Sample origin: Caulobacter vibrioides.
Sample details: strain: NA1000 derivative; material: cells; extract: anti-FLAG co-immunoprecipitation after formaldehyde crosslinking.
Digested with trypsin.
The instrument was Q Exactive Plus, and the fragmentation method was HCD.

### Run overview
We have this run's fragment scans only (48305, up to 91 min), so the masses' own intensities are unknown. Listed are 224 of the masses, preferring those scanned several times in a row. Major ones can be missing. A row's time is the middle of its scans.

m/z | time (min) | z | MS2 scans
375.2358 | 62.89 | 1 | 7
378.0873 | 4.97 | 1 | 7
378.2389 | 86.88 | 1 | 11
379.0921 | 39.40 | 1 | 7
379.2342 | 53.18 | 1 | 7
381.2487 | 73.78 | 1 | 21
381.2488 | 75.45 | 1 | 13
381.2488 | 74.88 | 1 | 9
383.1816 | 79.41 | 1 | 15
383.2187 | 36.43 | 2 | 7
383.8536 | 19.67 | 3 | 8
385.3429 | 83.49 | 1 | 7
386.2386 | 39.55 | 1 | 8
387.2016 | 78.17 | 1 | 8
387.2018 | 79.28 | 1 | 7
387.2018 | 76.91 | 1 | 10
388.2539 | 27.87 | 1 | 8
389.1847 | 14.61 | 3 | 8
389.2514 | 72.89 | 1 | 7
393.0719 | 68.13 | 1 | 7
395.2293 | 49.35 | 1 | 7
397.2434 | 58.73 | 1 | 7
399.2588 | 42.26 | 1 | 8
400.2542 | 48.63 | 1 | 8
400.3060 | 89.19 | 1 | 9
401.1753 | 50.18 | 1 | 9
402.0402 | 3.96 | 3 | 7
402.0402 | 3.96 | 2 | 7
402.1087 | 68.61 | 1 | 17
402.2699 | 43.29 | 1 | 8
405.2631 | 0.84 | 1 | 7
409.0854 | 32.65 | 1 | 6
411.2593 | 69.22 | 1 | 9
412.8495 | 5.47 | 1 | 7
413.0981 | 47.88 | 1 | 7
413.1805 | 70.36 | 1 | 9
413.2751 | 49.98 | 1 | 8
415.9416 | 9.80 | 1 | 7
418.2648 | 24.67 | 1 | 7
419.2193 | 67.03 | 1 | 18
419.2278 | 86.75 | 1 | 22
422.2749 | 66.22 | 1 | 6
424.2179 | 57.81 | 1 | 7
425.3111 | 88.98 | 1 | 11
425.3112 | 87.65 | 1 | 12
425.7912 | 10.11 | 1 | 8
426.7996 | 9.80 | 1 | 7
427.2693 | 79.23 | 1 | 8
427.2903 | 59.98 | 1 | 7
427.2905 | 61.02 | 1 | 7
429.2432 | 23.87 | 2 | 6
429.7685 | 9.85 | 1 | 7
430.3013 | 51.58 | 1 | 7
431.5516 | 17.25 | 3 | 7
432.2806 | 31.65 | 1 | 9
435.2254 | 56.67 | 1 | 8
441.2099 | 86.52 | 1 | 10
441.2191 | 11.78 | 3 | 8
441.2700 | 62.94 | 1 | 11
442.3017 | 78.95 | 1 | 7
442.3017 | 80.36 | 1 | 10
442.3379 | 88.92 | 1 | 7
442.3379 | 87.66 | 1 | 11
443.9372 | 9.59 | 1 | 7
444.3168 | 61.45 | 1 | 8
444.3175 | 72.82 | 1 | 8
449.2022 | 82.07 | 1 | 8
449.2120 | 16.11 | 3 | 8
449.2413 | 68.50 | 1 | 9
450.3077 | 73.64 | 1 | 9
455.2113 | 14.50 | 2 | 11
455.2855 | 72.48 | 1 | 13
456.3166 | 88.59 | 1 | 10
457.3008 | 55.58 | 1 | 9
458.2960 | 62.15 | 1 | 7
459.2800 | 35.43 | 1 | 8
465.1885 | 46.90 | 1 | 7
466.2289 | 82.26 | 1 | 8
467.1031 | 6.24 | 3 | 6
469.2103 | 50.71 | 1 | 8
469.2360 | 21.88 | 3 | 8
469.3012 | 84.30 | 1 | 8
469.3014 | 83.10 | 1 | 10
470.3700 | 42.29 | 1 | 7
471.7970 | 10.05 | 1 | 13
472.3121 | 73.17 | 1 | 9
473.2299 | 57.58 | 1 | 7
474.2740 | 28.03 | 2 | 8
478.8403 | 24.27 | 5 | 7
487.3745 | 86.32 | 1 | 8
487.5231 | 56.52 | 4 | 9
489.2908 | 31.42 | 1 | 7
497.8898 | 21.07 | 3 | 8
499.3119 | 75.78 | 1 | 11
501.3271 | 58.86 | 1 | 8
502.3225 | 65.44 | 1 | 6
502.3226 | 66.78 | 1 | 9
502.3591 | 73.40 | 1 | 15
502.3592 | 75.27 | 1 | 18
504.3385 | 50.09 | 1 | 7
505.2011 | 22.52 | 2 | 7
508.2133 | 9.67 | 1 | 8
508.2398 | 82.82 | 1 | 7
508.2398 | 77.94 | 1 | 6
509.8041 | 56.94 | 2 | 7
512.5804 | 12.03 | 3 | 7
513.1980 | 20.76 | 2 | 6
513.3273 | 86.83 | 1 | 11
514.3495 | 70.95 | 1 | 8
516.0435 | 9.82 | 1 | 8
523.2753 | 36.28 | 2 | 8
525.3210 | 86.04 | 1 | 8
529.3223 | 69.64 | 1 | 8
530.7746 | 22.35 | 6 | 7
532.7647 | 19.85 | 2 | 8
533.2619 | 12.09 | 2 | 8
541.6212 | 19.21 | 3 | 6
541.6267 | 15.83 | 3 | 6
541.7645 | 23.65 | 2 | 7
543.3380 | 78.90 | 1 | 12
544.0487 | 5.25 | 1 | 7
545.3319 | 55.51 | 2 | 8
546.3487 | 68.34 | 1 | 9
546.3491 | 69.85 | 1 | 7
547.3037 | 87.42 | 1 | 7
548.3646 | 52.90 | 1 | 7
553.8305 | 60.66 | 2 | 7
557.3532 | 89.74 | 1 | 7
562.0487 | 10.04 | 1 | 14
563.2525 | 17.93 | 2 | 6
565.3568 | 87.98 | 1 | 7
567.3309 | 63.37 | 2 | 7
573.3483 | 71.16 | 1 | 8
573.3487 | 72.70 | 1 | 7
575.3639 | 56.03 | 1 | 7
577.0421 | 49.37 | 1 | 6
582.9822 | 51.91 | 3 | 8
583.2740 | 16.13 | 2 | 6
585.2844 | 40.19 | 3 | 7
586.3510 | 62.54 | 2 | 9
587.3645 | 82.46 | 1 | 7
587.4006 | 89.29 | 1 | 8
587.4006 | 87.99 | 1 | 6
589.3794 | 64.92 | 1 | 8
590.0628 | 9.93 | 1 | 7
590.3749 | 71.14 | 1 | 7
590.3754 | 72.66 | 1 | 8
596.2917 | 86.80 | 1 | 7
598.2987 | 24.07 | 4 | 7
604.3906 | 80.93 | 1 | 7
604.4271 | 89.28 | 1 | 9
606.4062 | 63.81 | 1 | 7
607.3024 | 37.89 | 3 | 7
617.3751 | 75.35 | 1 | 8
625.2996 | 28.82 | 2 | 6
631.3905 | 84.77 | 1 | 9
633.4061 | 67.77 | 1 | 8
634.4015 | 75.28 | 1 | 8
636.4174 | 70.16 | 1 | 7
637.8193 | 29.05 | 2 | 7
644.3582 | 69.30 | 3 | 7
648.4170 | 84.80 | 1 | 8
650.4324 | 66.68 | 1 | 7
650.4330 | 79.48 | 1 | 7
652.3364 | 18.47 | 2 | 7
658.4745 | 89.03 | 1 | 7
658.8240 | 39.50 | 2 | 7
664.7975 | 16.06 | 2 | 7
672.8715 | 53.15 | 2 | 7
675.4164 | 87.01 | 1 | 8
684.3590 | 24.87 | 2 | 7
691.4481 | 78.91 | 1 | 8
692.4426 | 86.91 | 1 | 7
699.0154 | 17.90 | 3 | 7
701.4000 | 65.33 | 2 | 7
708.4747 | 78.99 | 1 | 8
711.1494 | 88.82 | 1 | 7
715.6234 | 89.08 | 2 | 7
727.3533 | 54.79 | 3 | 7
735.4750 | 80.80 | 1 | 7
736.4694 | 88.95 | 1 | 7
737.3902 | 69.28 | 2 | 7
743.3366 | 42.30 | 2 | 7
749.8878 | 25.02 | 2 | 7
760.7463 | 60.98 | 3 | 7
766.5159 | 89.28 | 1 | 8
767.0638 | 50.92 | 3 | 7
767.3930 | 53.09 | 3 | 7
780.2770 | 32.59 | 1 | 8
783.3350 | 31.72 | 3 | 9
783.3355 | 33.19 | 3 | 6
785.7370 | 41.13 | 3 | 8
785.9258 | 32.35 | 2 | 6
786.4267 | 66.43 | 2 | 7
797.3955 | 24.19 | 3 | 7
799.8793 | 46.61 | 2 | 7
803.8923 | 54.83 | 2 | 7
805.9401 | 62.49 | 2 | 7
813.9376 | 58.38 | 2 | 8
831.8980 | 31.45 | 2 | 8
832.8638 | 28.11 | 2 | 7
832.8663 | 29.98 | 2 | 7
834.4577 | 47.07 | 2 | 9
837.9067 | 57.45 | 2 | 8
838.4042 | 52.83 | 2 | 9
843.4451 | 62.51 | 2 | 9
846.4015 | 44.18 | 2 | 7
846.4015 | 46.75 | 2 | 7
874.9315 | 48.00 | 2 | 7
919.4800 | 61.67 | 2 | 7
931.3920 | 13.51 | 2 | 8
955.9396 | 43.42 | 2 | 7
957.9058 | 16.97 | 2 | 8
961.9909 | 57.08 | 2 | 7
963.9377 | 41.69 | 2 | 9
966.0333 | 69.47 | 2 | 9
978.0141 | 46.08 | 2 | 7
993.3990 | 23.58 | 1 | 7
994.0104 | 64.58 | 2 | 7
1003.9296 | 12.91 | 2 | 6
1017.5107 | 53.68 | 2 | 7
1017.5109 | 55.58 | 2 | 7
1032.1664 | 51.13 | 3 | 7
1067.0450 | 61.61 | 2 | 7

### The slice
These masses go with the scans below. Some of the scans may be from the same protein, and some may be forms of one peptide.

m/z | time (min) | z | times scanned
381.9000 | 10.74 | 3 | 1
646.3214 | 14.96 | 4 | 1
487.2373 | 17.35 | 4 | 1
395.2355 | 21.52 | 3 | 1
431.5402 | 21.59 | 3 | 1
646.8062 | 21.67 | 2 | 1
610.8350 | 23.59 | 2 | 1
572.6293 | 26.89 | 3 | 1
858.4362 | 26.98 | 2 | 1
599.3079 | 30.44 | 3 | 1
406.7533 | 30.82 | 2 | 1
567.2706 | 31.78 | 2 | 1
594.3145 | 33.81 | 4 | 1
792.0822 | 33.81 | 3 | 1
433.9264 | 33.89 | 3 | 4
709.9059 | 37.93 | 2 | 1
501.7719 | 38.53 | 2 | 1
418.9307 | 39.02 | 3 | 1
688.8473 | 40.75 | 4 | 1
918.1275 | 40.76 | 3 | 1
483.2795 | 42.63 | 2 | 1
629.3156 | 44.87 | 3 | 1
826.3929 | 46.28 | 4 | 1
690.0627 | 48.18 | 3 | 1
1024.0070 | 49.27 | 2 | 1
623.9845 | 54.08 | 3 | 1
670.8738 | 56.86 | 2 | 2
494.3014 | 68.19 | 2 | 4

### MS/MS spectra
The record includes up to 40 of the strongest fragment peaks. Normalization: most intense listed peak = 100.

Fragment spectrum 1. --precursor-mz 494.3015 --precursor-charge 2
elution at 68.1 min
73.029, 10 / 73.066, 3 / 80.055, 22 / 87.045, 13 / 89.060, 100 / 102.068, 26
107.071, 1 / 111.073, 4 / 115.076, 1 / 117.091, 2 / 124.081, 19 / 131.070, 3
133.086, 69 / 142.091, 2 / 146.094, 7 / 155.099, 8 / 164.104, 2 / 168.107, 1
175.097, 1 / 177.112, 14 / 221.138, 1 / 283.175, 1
Peak labels: no ion series assigned
Rank 1: no reliable match

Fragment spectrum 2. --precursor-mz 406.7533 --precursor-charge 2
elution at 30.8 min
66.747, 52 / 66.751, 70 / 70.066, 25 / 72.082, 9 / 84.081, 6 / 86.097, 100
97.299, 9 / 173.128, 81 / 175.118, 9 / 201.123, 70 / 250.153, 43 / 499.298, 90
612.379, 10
Peak labels:
- 86.10: L/I immonium
- 499.30: y5
- 173.13: a2
- 201.12: b2
- 250.15: y5 2+
- 70.07: P immonium
- 612.38: y6
- 72.08: V immonium
- 175.12: y1
Rank 1: SLLPAGVR
ID confidence: highly likely
Other possibilities: none in contention

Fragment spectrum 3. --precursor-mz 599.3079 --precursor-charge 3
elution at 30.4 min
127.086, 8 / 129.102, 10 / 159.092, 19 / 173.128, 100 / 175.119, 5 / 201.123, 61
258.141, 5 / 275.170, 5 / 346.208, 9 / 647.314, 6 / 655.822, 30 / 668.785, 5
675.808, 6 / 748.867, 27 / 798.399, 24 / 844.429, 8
Peak labels:
- 173.13: a2
- 201.12: b2
- 655.82: y11 2+
- 748.87: y12 2+
- 798.40: y13 2+
- 159.09: W immonium
- 129.10: y1-H2O
- 346.21: y3
- 647.31: y11-NH3 2+
- 275.17: y2
- 258.14: y2-NH3
Rank 1: SLVWDEAENRIHAQK
ID confidence: highly likely
Other possibilities: none in contention

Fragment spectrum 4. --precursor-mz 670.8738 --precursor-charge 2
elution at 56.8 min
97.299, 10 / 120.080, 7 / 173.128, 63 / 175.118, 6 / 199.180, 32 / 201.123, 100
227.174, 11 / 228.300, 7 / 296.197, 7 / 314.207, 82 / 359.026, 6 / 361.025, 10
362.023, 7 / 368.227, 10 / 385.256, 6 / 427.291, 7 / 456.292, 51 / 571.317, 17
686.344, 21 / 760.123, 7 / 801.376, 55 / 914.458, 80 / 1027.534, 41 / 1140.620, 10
Peak labels:
- 201.12: b2
- 314.21: b3
- 914.46: y8
- 173.13: a2
- 801.38: y7
- 456.29: y4
- 1027.53: y9
- 199.18: internal-LL-CO
- 686.34: y6
- 571.32: y5
- 227.17: internal-LL
- 1140.62: y10
- 368.23: y3-NH3
- 296.20: b3-H2O
- 427.29: b4
- 385.26: y3
- 175.12: y1
Rank 1: SLLLLDDDAPLR
ID confidence: almost certain
Other possibilities: none in contention

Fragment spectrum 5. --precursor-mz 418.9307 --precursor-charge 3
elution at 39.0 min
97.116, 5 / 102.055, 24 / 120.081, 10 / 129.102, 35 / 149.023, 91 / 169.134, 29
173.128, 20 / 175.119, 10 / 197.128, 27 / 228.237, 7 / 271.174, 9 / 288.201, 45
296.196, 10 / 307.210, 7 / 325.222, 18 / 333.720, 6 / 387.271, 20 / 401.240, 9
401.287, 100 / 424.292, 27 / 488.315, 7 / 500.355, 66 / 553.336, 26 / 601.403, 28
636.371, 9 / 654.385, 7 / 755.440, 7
Peak labels:
- 401.29: y3
- 500.36: y4
- 288.20: y2
- 169.13: internal-PV-CO
- 601.40: y5
- 424.29: b4
- 197.13: internal-PV
- 553.34: b5
- 102.06: E immonium
- 325.22: b3
- 296.20: internal-PVV
- 636.37: b6-H2O
- 271.17: y2-NH3
- 755.44: b7
- 654.39: b6
- 307.21: b3-H2O
Rank 1: KPVVETTVLRI
ID confidence: almost certain
Other possibilities: none in contention

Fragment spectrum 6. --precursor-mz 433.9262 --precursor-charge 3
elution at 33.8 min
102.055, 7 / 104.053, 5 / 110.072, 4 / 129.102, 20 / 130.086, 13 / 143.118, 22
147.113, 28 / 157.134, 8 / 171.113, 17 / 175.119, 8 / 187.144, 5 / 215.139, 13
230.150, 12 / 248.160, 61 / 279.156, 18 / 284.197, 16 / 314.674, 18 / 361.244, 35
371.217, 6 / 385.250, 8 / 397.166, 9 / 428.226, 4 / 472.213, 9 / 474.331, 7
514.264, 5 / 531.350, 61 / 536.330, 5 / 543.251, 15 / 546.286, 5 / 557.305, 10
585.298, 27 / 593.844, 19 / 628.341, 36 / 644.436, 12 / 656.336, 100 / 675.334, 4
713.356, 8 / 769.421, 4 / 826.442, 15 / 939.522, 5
Peak labels:
- 656.34: b6
- 531.35: y5
- 248.16: y2
- 628.34: a6
- 361.24: y3
- 147.11: y1
- 585.30: b5
- 143.12: internal-IG-CO
- 129.10: y1-H2O
- 593.84: y11 2+
- 171.11: internal-IG
- 284.20: internal-IGI
- 826.44: b8
- 130.09: y1-NH3
- 215.14: internal-LT
- 230.15: y2-H2O
- 644.44: y6
- 557.31: a5
- 472.21: internal-DREA
- 102.06: E immonium
- 474.33: y4
- 514.26: b4
- 187.14: internal-LT-CO
- 939.52: b9
- 536.33: y10 2+
- 769.42: b7
- 428.23: internal-REAA
Rank 1: IDREAAIGILTK
ID confidence: almost certain
Other possibilities: none in contention

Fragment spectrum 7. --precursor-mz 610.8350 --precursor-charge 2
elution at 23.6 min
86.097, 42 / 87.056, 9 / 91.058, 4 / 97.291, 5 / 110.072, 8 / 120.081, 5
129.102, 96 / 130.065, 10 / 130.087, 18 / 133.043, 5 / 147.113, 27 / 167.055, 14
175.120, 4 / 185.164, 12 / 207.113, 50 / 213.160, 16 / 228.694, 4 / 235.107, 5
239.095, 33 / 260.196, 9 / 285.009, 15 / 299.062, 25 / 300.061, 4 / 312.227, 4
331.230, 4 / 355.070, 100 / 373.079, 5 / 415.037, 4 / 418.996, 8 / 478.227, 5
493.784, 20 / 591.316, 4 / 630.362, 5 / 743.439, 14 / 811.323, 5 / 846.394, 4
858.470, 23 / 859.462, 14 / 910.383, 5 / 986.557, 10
Peak labels:
- 129.10: y1-H2O
- 207.11: a2
- 86.10: L/I immonium
- 147.11: y1
- 858.47: y8
- 493.78: y9 2+
- 130.09: y1-NH3
- 743.44: y7
- 986.56: y9
- 87.06: N immonium
- 260.20: y2
- 478.23: b4
- 120.08: F immonium
- 630.36: y6
- 235.11: b2
- 331.23: y3
- 591.32: b5
Rank 1: SFKDLNANAIK
ID confidence: almost certain
Other possibilities: none in contention

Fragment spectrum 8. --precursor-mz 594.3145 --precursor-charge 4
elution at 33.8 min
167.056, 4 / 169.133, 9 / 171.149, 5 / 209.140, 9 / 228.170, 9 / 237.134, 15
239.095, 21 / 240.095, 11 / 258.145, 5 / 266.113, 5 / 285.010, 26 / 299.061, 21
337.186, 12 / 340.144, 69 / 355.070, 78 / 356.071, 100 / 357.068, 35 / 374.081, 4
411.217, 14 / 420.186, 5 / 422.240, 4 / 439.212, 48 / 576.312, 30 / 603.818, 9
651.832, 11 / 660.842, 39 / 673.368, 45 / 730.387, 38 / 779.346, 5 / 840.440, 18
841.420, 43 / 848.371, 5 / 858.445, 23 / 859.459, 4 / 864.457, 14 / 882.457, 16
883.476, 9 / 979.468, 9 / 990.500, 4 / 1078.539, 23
Peak labels:
- 340.14: b3
- 439.21: b4
- 673.37: y6
- 841.42: y8-NH3
- 660.84: b13 2+
- 730.39: y7
- 576.31: y5
- 858.45: y8
- 1078.54: b11
- 237.13: internal-HV
- 411.22: a4
- 337.19: y6 2+
- 651.83: b13-H2O 2+
- 228.17: internal-VK
- 979.47: b10
- 209.14: internal-HV-CO
- 603.82: b12 2+
- 258.15: y2-NH3
- 848.37: b9-H2O
- 779.35: b8
- 422.24: y3
Rank 1: MAHVPEGGSLVKNPVQGPPGFQK
ID confidence: almost certain
Other possibilities: none in contention

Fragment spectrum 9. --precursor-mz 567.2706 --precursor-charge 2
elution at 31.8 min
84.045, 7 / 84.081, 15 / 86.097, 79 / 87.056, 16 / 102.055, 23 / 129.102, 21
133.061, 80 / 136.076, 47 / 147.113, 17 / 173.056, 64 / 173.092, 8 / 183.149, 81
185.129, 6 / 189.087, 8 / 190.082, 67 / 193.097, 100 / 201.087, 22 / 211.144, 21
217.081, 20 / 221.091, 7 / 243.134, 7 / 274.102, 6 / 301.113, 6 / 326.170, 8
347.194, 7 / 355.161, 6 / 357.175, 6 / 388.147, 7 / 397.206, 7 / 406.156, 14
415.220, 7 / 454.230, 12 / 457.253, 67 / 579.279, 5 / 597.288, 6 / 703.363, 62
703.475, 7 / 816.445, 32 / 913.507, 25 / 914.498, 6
Peak labels:
- 133.06: y1
- 86.10: L/I immonium
- 190.08: y2
- 173.06: y2-NH3
- 102.06: a1
- 201.09: b2
- 87.06: N immonium
- 406.16: y4
- 173.09: a2
- 388.15: y4-H2O
- 84.05: E-H2O immonium
- 415.22: internal-ALET
- 597.29: b6-H2O
- 301.11: y3-H2O
- 274.10: internal-SEG
Rank 1: EALETALSEGN
ID confidence: highly likely
Other possibilities: none in contention

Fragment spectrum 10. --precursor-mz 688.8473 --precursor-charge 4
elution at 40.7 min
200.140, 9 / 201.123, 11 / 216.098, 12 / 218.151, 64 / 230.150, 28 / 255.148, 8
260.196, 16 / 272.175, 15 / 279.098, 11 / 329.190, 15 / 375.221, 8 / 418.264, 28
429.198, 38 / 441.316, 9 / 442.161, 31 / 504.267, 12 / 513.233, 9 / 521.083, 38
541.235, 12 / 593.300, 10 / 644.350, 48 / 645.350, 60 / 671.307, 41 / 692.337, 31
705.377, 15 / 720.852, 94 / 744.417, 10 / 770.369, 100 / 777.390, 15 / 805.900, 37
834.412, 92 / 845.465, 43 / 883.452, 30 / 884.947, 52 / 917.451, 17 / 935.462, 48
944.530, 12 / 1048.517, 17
Peak labels:
- 770.37: b6
- 720.85: y14 2+
- 834.41: y17 2+
- 218.15: y2
- 884.95: y18 2+
- 935.46: y19 2+
- 671.31: b5
- 805.90: y16 2+
- 442.16: internal-YDY
- 692.34: y13 2+
- 883.45: b7
- 418.26: y4
- 230.15: b2
- 1048.52: y10
- 777.39: y15 2+
- 705.38: y7
- 216.10: internal-TGG
- 279.10: internal-YD
- 201.12: y2-NH3
- 593.30: y11 2+
- 200.14: y2-H2O
Rank 1: TKYDYVITTGGIGPTHDDITADSIAK
ID confidence: almost certain
Other possibilities: none in contention

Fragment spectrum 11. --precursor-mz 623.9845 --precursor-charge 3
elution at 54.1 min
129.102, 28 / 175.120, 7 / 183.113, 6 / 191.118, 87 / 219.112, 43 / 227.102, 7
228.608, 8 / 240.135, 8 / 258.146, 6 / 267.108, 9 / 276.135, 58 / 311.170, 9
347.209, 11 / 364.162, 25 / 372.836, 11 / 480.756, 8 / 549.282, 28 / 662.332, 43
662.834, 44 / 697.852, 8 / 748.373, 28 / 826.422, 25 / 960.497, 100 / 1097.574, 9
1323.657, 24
Peak labels:
- 960.50: y8
- 191.12: a2
- 276.14: b3
- 662.83: y11 2+ isotope
- 662.33: y11 2+
- 219.11: b2
- 549.28: y9 2+
- 748.37: y13 2+
- 364.16: internal-PEH
- 826.42: y15 2+
- 1323.66: y11
- 267.11: internal-EH
- 1097.57: y9
- 480.76: y8 2+
- 240.14: internal-GVT-H2O
- 697.85: y12 2+
- 227.10: internal-PE
- 175.12: y1
- 258.15: internal-GVT
Rank 1: AFGVTAPEHPEIMAMLR
ID confidence: almost certain
Other possibilities: none in contention

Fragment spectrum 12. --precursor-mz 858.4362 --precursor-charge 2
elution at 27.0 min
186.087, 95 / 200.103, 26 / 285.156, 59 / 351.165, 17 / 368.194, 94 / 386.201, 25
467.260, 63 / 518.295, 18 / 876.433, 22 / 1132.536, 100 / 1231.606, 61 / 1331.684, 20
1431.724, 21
Peak labels:
- 1132.54: y11
- 186.09: b2
- 368.19: b4-H2O
- 467.26: b5-H2O
- 1231.61: y12
- 285.16: b3
- 200.10: internal-AQ
- 386.20: b4
- 876.43: y8
- 1431.72: y14
- 518.30: y5
Rank 1: ANVTVVGAQWGDEGKGK
ID confidence: highly likely
Other possibilities: none in contention

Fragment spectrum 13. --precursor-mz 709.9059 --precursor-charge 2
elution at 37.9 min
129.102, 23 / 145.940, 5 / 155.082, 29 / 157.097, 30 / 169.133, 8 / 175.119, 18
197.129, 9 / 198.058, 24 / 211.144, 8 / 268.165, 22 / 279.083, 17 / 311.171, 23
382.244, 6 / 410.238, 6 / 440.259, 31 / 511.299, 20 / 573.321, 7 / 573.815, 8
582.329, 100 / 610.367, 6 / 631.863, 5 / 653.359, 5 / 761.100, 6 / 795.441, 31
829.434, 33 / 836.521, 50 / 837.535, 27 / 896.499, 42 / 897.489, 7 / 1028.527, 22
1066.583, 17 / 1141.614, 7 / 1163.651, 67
Peak labels:
- 582.33: y12 2+
- 1163.65: y12
- 896.50: y9
- 440.26: y4
- 795.44: y8
- 157.10: b2
- 155.08: internal-PG
- 129.10: a2
- 268.17: internal-PGL
- 511.30: y5
- 175.12: y1
- 197.13: internal-VP
- 169.13: internal-VP-CO
- 573.82: y12-NH3 2+
- 573.32: y12-H2O 2+
- 410.24: b5
- 610.37: y6
- 382.24: a5
- 631.86: y13 2+
Rank 1: GVVPGLTGQVAPAPR
ID confidence: highly likely
Other possibilities: none in contention

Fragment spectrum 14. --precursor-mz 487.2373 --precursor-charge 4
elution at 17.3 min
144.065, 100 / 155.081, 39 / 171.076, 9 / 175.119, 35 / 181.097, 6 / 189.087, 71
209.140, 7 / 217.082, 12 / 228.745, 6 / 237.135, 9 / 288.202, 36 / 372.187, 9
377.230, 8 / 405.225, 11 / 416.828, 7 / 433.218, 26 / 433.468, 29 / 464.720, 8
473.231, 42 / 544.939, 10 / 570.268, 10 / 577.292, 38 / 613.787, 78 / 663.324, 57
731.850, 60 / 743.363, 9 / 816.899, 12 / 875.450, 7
Peak labels:
- 613.79: y10 2+
- 189.09: a2
- 731.85: y12 2+
- 663.32: y11 2+
- 473.23: y7 2+
- 155.08: internal-PG
- 577.29: y15 3+
- 288.20: y2
- 175.12: y1
- 433.47: y15 4+ isotope
- 433.22: y15 4+
- 217.08: b2
- 816.90: y14 2+
- 405.23: internal-PGIH
- 544.94: y14 3+
- 570.27: y9 2+
- 237.14: internal-HV
- 464.72: y7-NH3 2+
- 209.14: internal-HV-CO
Rank 1: DTPGIHVSGHPC[Carbamidomethyl]RDELR
ID confidence: almost certain
Other possibilities: none in contention

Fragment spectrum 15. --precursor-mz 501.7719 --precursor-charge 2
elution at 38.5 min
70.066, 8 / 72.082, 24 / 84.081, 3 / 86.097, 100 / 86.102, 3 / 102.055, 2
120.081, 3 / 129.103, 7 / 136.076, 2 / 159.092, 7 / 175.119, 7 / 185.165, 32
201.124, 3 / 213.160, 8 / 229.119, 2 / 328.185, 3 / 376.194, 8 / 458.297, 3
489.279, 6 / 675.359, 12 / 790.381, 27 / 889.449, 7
Peak labels:
- 86.10: L/I immonium
- 185.17: a2
- 790.38: y6
- 72.08: V immonium
- 675.36: y5
- 376.19: y3
- 213.16: b2
- 889.45: y7
- 159.09: W immonium
- 175.12: y1
- 489.28: y4
- 328.19: b3
- 201.12: internal-LS
Rank 1: IVDWLSNR
ID confidence: almost certain
Other possibilities: none in contention

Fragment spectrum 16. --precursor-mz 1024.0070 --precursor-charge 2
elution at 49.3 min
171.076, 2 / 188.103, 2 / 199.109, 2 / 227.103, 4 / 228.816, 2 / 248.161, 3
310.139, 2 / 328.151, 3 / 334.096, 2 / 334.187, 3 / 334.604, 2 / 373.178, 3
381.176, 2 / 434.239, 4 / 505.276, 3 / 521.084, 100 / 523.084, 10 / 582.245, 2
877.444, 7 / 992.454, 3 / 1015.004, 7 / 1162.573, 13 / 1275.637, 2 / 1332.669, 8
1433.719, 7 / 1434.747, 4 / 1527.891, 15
Peak labels:
- 1162.57: y11
- 1332.67: y13
- 1433.72: y14
- 1015.00: precursor-H2O 2+
- 877.44: y8
- 434.24: y3
- 248.16: y2
- 992.45: y9
- 328.15: internal-PET
- 505.28: y4
- 310.14: internal-PET-H2O
- 1275.64: y12
- 188.10: a2
Rank 1: QSPETATGLGIDSGDLAWTK
ID confidence: highly likely
Other possibilities: none in contention

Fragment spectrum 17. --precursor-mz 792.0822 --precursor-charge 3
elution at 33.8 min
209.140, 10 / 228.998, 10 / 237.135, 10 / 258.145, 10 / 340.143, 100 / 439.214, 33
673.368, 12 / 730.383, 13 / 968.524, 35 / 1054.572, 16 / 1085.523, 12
The same neutral mass as scan 8, at another charge and at about the same time. Recurring here: that scan's b3, b4, y6 and y7.
Peak labels:
- 340.14: b3
- 968.52: y19 2+
- 439.21: b4
- 1054.57: y10
- 730.38: y7
- 673.37: y6
- 237.14: internal-HV
- 258.15: y2-NH3
- 209.14: internal-HV-CO
Rank 1: MAHVPEGGSLVKNPVQGPPGFQK
ID confidence: about even
Other possibilities: none in contention

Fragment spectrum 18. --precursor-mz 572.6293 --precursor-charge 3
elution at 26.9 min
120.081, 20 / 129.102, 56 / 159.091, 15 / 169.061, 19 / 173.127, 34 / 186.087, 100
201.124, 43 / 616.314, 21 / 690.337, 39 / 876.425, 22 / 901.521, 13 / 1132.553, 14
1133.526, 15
The same neutral mass as scan 12, at another charge and at about the same time. The peaks in common include scan 12's b2, y8 and y11.
Peak labels:
- 186.09: b2
- 129.10: y1-H2O
- 201.12: internal-VT
- 690.34: y7
- 876.43: y8
- 616.31: y12 2+
- 169.06: b2-NH3
- 159.09: W immonium
- 1132.55: y11
Rank 1: ANVTVVGAQWGDEGKGK
ID confidence: highly likely
Other possibilities: none in contention

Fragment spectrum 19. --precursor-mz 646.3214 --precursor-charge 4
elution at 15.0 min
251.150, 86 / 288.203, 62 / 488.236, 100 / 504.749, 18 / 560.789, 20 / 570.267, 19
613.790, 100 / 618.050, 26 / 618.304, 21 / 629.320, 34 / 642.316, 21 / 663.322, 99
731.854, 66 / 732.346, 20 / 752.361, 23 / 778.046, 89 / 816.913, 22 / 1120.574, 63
Compared with scan 14, this peptide measures about 636.34 Da heavier. The peaks in common include that scan's y2, y9 2+, y10 2+, y11 2+, y12 2+ and y14 2+.
Peak labels:
- 488.24: y12 3+
- 613.79: y10 2+
- 663.32: y11 2+
- 778.05: y20 3+
- 251.15: b2
- 731.85: y12 2+
- 1120.57: b10
- 288.20: y2
- 629.32: b11 2+
- 618.05: y21 4+
- 752.36: b6
- 816.91: y14 2+
- 618.30: y21 4+ isotope
- 560.79: b10 2+
- 570.27: y9 2+
Rank 1: LHTERDTPGIHVSGHPC[Carbamidomethyl]RDELR
ID confidence: highly likely
Other possibilities: none in contention

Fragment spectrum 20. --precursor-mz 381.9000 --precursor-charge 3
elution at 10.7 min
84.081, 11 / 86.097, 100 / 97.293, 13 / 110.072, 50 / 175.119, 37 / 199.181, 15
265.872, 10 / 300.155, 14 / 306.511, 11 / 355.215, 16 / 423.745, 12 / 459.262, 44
Peak labels:
- 86.10: L/I immonium
- 110.07: H immonium
- 459.26: y8 2+
- 175.12: y1
- 355.22: y6 2+
- 199.18: a2
- 423.75: y7 2+
- 306.51: y8 3+
Rank 1: LLAHHGALRR
ID confidence: highly likely
Other possibilities: none in contention

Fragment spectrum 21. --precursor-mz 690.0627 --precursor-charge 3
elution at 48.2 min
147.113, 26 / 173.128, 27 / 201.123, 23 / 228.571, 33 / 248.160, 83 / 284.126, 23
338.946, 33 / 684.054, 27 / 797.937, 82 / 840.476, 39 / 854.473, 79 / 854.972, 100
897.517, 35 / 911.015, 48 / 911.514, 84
Peak labels:
- 854.97: b16 2+ isotope
- 911.51: b17 2+ isotope
- 248.16: y2
- 797.94: b15 2+
- 854.47: b16 2+
- 911.02: b17 2+
- 684.05: precursor-H2O 3+
- 147.11: y1
- 201.12: a2
Rank 1: EVAAIERIDREAAIGILTK
ID confidence: about even
Other possibilities: none in contention

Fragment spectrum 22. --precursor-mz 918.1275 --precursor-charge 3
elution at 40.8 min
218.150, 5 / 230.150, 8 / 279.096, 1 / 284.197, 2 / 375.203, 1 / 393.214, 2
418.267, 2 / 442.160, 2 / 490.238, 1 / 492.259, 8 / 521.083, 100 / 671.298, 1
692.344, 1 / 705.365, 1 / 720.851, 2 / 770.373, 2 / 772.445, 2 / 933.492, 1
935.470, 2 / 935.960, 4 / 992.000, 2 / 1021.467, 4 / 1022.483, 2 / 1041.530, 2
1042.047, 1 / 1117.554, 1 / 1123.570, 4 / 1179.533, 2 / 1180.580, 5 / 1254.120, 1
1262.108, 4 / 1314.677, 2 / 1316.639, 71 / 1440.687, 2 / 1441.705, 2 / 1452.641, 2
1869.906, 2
Same neutral mass as scan 10, in a different charge state and at about the same time. Recurring here: that scan's b5, b6, y2, y4, y7, y13 2+, y14 2+ and y19 2+.
Peak labels:
- 230.15: b2
- 1180.58: y23 2+
- 218.15: y2
- 1262.11: y24 2+
- 770.37: b6
- 720.85: y14 2+
- 1041.53: y21 2+
- 393.21: b3
- 992.00: y20 2+
- 935.47: y19 2+
- 418.27: y4
- 1869.91: y19
- 1440.69: y14
- 933.49: y9
- 705.37: y7
- 692.34: y13 2+
- 671.30: b5
- 490.24: b4-H2O
- 375.20: b3-H2O
Rank 1: TKYDYVITTGGIGPTHDDITADSIAK
ID confidence: highly likely
Other possibilities: none in contention

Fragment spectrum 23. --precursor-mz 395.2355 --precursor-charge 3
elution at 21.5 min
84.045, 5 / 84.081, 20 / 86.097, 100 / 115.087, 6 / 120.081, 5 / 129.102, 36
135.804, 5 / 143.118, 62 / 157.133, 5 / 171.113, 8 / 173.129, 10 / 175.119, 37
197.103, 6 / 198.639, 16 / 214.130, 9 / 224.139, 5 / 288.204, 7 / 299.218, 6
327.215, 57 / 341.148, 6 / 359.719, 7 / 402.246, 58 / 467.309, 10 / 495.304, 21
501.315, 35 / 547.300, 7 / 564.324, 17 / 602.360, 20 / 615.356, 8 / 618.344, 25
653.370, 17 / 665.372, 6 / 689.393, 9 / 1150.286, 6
Peak labels:
- 86.10: L/I immonium
- 402.25: y3
- 327.22: b3
- 175.12: y1
- 501.32: y4
- 495.30: b5
- 602.36: y5
- 564.32: b6-H2O
- 467.31: a5
- 214.13: b2
- 689.39: y6
- 288.20: y2
- 299.22: a3
- 665.37: b7-H2O
- 197.10: b2-NH3
Rank 1: GRLPASTVNLR
ID confidence: almost certain
Other possibilities: none in contention

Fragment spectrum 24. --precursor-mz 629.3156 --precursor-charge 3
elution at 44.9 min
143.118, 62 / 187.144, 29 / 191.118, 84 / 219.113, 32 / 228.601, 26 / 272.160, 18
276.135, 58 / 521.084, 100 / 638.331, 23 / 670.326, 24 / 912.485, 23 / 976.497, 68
Relative to scan 11, this peptide measures about 15.99 Da heavier. The peaks in common include scan 11's b2 and b3. Moved by the same mass, divided by the ion's charge: that scan's y8 to 976.50, y11 2+ to 670.33.
Peak labels:
- 191.12: a2
- 976.50: y8
- 276.14: b3
- 219.11: b2
- 670.33: y11 2+
- 638.33: y11-CH4SO 2+
- 272.16: internal-VTA
Rank 1: AFGVTAPEHPEIM[Oxidation]AMLR
ID confidence: about even
Other possibilities: AFGVTAPEHPEIMAM[Oxidation]LR - less likely

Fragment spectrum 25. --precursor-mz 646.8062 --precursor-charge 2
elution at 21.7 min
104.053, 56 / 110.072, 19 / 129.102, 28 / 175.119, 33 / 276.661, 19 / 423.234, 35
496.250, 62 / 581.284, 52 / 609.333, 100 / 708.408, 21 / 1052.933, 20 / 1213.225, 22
Peak labels:
- 609.33: y5
- 496.25: y4
- 104.05: M immonium
- 581.28: y11 2+
- 423.23: y7 2+
- 175.12: y1
- 708.41: y6
- 110.07: H immonium
Rank 1: MGSGDHVIFSSR
ID confidence: almost certain
Other possibilities: none in contention

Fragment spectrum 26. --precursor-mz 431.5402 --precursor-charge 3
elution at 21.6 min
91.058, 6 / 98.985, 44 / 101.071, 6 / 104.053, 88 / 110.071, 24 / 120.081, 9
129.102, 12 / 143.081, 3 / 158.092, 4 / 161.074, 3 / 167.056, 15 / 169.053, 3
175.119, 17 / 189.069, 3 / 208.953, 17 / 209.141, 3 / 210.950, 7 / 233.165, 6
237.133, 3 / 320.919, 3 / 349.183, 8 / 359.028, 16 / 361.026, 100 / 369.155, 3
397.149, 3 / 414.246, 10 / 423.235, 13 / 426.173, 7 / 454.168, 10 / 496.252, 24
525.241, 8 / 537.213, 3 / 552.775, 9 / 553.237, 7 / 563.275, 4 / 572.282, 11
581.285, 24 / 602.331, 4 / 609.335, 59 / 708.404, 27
The same neutral mass as scan 25, at another charge and at about the same time. The peaks in common include scan 25's y1, y4, y5, y6, y7 2+ and y11 2+.
Peak labels:
- 104.05: M immonium
- 609.34: y5
- 708.40: y6
- 110.07: H immonium
- 496.25: y4
- 581.29: y11 2+
- 175.12: y1
- 423.24: y7 2+
- 572.28: y11-H2O 2+
- 552.78: y10 2+
- 120.08: F immonium
- 349.18: y3
- 158.09: y1-NH3
- 161.07: a2
- 237.13: internal-HV
- 209.14: internal-HV-CO
- 397.15: internal-SGDH
- 189.07: b2
Rank 1: MGSGDHVIFSSR
ID confidence: almost certain
Other possibilities: none in contention

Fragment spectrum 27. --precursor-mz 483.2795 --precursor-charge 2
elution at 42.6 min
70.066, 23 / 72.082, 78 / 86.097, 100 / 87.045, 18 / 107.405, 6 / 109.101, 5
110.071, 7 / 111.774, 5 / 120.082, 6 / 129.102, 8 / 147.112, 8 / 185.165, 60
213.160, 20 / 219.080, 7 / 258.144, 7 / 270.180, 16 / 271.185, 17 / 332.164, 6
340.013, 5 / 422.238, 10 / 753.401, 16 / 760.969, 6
Peak labels:
- 86.10: L/I immonium
- 72.08: V immonium
- 185.17: a2
- 213.16: b2
- 753.40: y6
- 422.24: y3
- 147.11: y1
- 129.10: y1-H2O
- 219.08: internal-SM
- 258.14: y2-NH3
- 120.08: F immonium
- 332.16: internal-LSM
Rank 1: VLSMIFQK
ID confidence: highly likely
Other possibilities: none in contention

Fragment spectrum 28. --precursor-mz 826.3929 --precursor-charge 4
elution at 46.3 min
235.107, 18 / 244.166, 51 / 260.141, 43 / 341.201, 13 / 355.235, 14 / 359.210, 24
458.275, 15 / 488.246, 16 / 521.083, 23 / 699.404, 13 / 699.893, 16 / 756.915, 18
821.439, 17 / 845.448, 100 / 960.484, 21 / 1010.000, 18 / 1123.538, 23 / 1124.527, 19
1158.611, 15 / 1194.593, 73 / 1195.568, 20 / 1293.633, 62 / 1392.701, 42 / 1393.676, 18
Peak labels:
- 244.17: y2
- 235.11: b2
- 756.92: y14 2+
- 1010.00: y18 2+
- 821.44: y15 2+
- 355.24: y3-NH3
- 699.40: y13 2+
Rank 1: AYTPPPAVQDDEDDFEDSLDARPMAIAKPK
ID confidence: about even
Other possibilities: none in contention

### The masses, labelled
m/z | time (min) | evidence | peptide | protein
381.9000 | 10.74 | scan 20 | LLAHHGALRR | purA
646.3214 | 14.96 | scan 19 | LHTERDTPGIHVSGHPC[Carbamidomethyl]RDELR | Metal-dependent hydrolase (A0A0H3C8R5)
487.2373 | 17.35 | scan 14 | DTPGIHVSGHPC[Carbamidomethyl]RDELR | Metal-dependent hydrolase (A0A0H3C8R5)
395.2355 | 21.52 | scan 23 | GRLPASTVNLR | prmA
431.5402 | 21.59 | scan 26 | MGSGDHVIFSSR | Metal-dependent hydrolase (A0A0H3C8R5)
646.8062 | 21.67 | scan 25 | MGSGDHVIFSSR | Metal-dependent hydrolase (A0A0H3C8R5)
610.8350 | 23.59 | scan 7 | SFKDLNANAIK | purA
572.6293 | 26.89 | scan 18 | ANVTVVGAQWGDEGKGK | purA
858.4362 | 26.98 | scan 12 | ANVTVVGAQWGDEGKGK | purA
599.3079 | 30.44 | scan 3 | SLVWDEAENRIHAQK | argF
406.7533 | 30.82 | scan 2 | SLLPAGVR | proB
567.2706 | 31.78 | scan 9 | EALETALSEGN | Antitoxin protein (A0A0H3C712)
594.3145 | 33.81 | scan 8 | MAHVPEGGSLVKNPVQGPPGFQK | Competence/damage-inducible protein CinA (A0A0H3CBF9)
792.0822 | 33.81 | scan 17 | MAHVPEGGSLVKNPVQGPPGFQK (uncertain) | Competence/damage-inducible protein CinA (A0A0H3CBF9), if the peptide is right
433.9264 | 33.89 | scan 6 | IDREAAIGILTK | CarD-family transcriptional regulator (A0A0H3C7K7)
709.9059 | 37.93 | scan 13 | GVVPGLTGQVAPAPR | surF1
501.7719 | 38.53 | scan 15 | IVDWLSNR | purA
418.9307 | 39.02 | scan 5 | KPVVETTVLRI | Metal-dependent hydrolase (A0A0H3C8R5)
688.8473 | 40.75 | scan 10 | TKYDYVITTGGIGPTHDDITADSIAK | Competence/damage-inducible protein CinA (A0A0H3CBF9)
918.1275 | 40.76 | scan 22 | TKYDYVITTGGIGPTHDDITADSIAK | Competence/damage-inducible protein CinA (A0A0H3CBF9)
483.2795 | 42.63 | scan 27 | VLSMIFQK | argF
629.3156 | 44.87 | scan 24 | AFGVTAPEHPEIM[Oxidation]AMLR (site uncertain) | Competence/damage-inducible protein CinA (A0A0H3CBF9)
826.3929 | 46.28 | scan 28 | AYTPPPAVQDDEDDFEDSLDARPMAIAKPK (uncertain) | ftsK, if the peptide is right
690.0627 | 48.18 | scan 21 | EVAAIERIDREAAIGILTK (uncertain) | CarD-family transcriptional regulator (A0A0H3C7K7), if the peptide is right
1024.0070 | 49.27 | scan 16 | QSPETATGLGIDSGDLAWTK | Conserved hypothetical cytosolic protein (A0A0H3C6K4)
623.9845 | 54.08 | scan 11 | AFGVTAPEHPEIMAMLR | Competence/damage-inducible protein CinA (A0A0H3CBF9)
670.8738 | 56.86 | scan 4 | SLLLLDDDAPLR | spdR
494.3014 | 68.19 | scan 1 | likely an ethoxylated polymer, in a series 44.026 Da apart in neutral mass | -

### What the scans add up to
- Scans 3 and 27: 2 peptides of Ornithine carbamoyltransferase (argF, Q9A653). These scans cover residues 50-57 and 286-300 of its 311 residues.
- Scans 5, 14, 19, 25 and 26: 4 peptides of Metal-dependent hydrolase (CCNA_02012, A0A0H3C8R5). These scans cover residues 325-336, 359-380 and 549-559 of its 559 residues.
- Scans 7, 12, 15, 18 and 20: 4 peptides of Adenylosuccinate synthetase (purA, B8H3C9). These scans cover residues 2-26, 163-172 and 384-394 of its 428 residues.
- Scans 8, 10, 11, 22 and 24: 3 peptides of Competence/damage-inducible protein CinA (CCNA_02756, A0A0H3CBF9). These scans cover residues 62-104 and 117-139 of its 252 residues. Scan 17 may belong here too.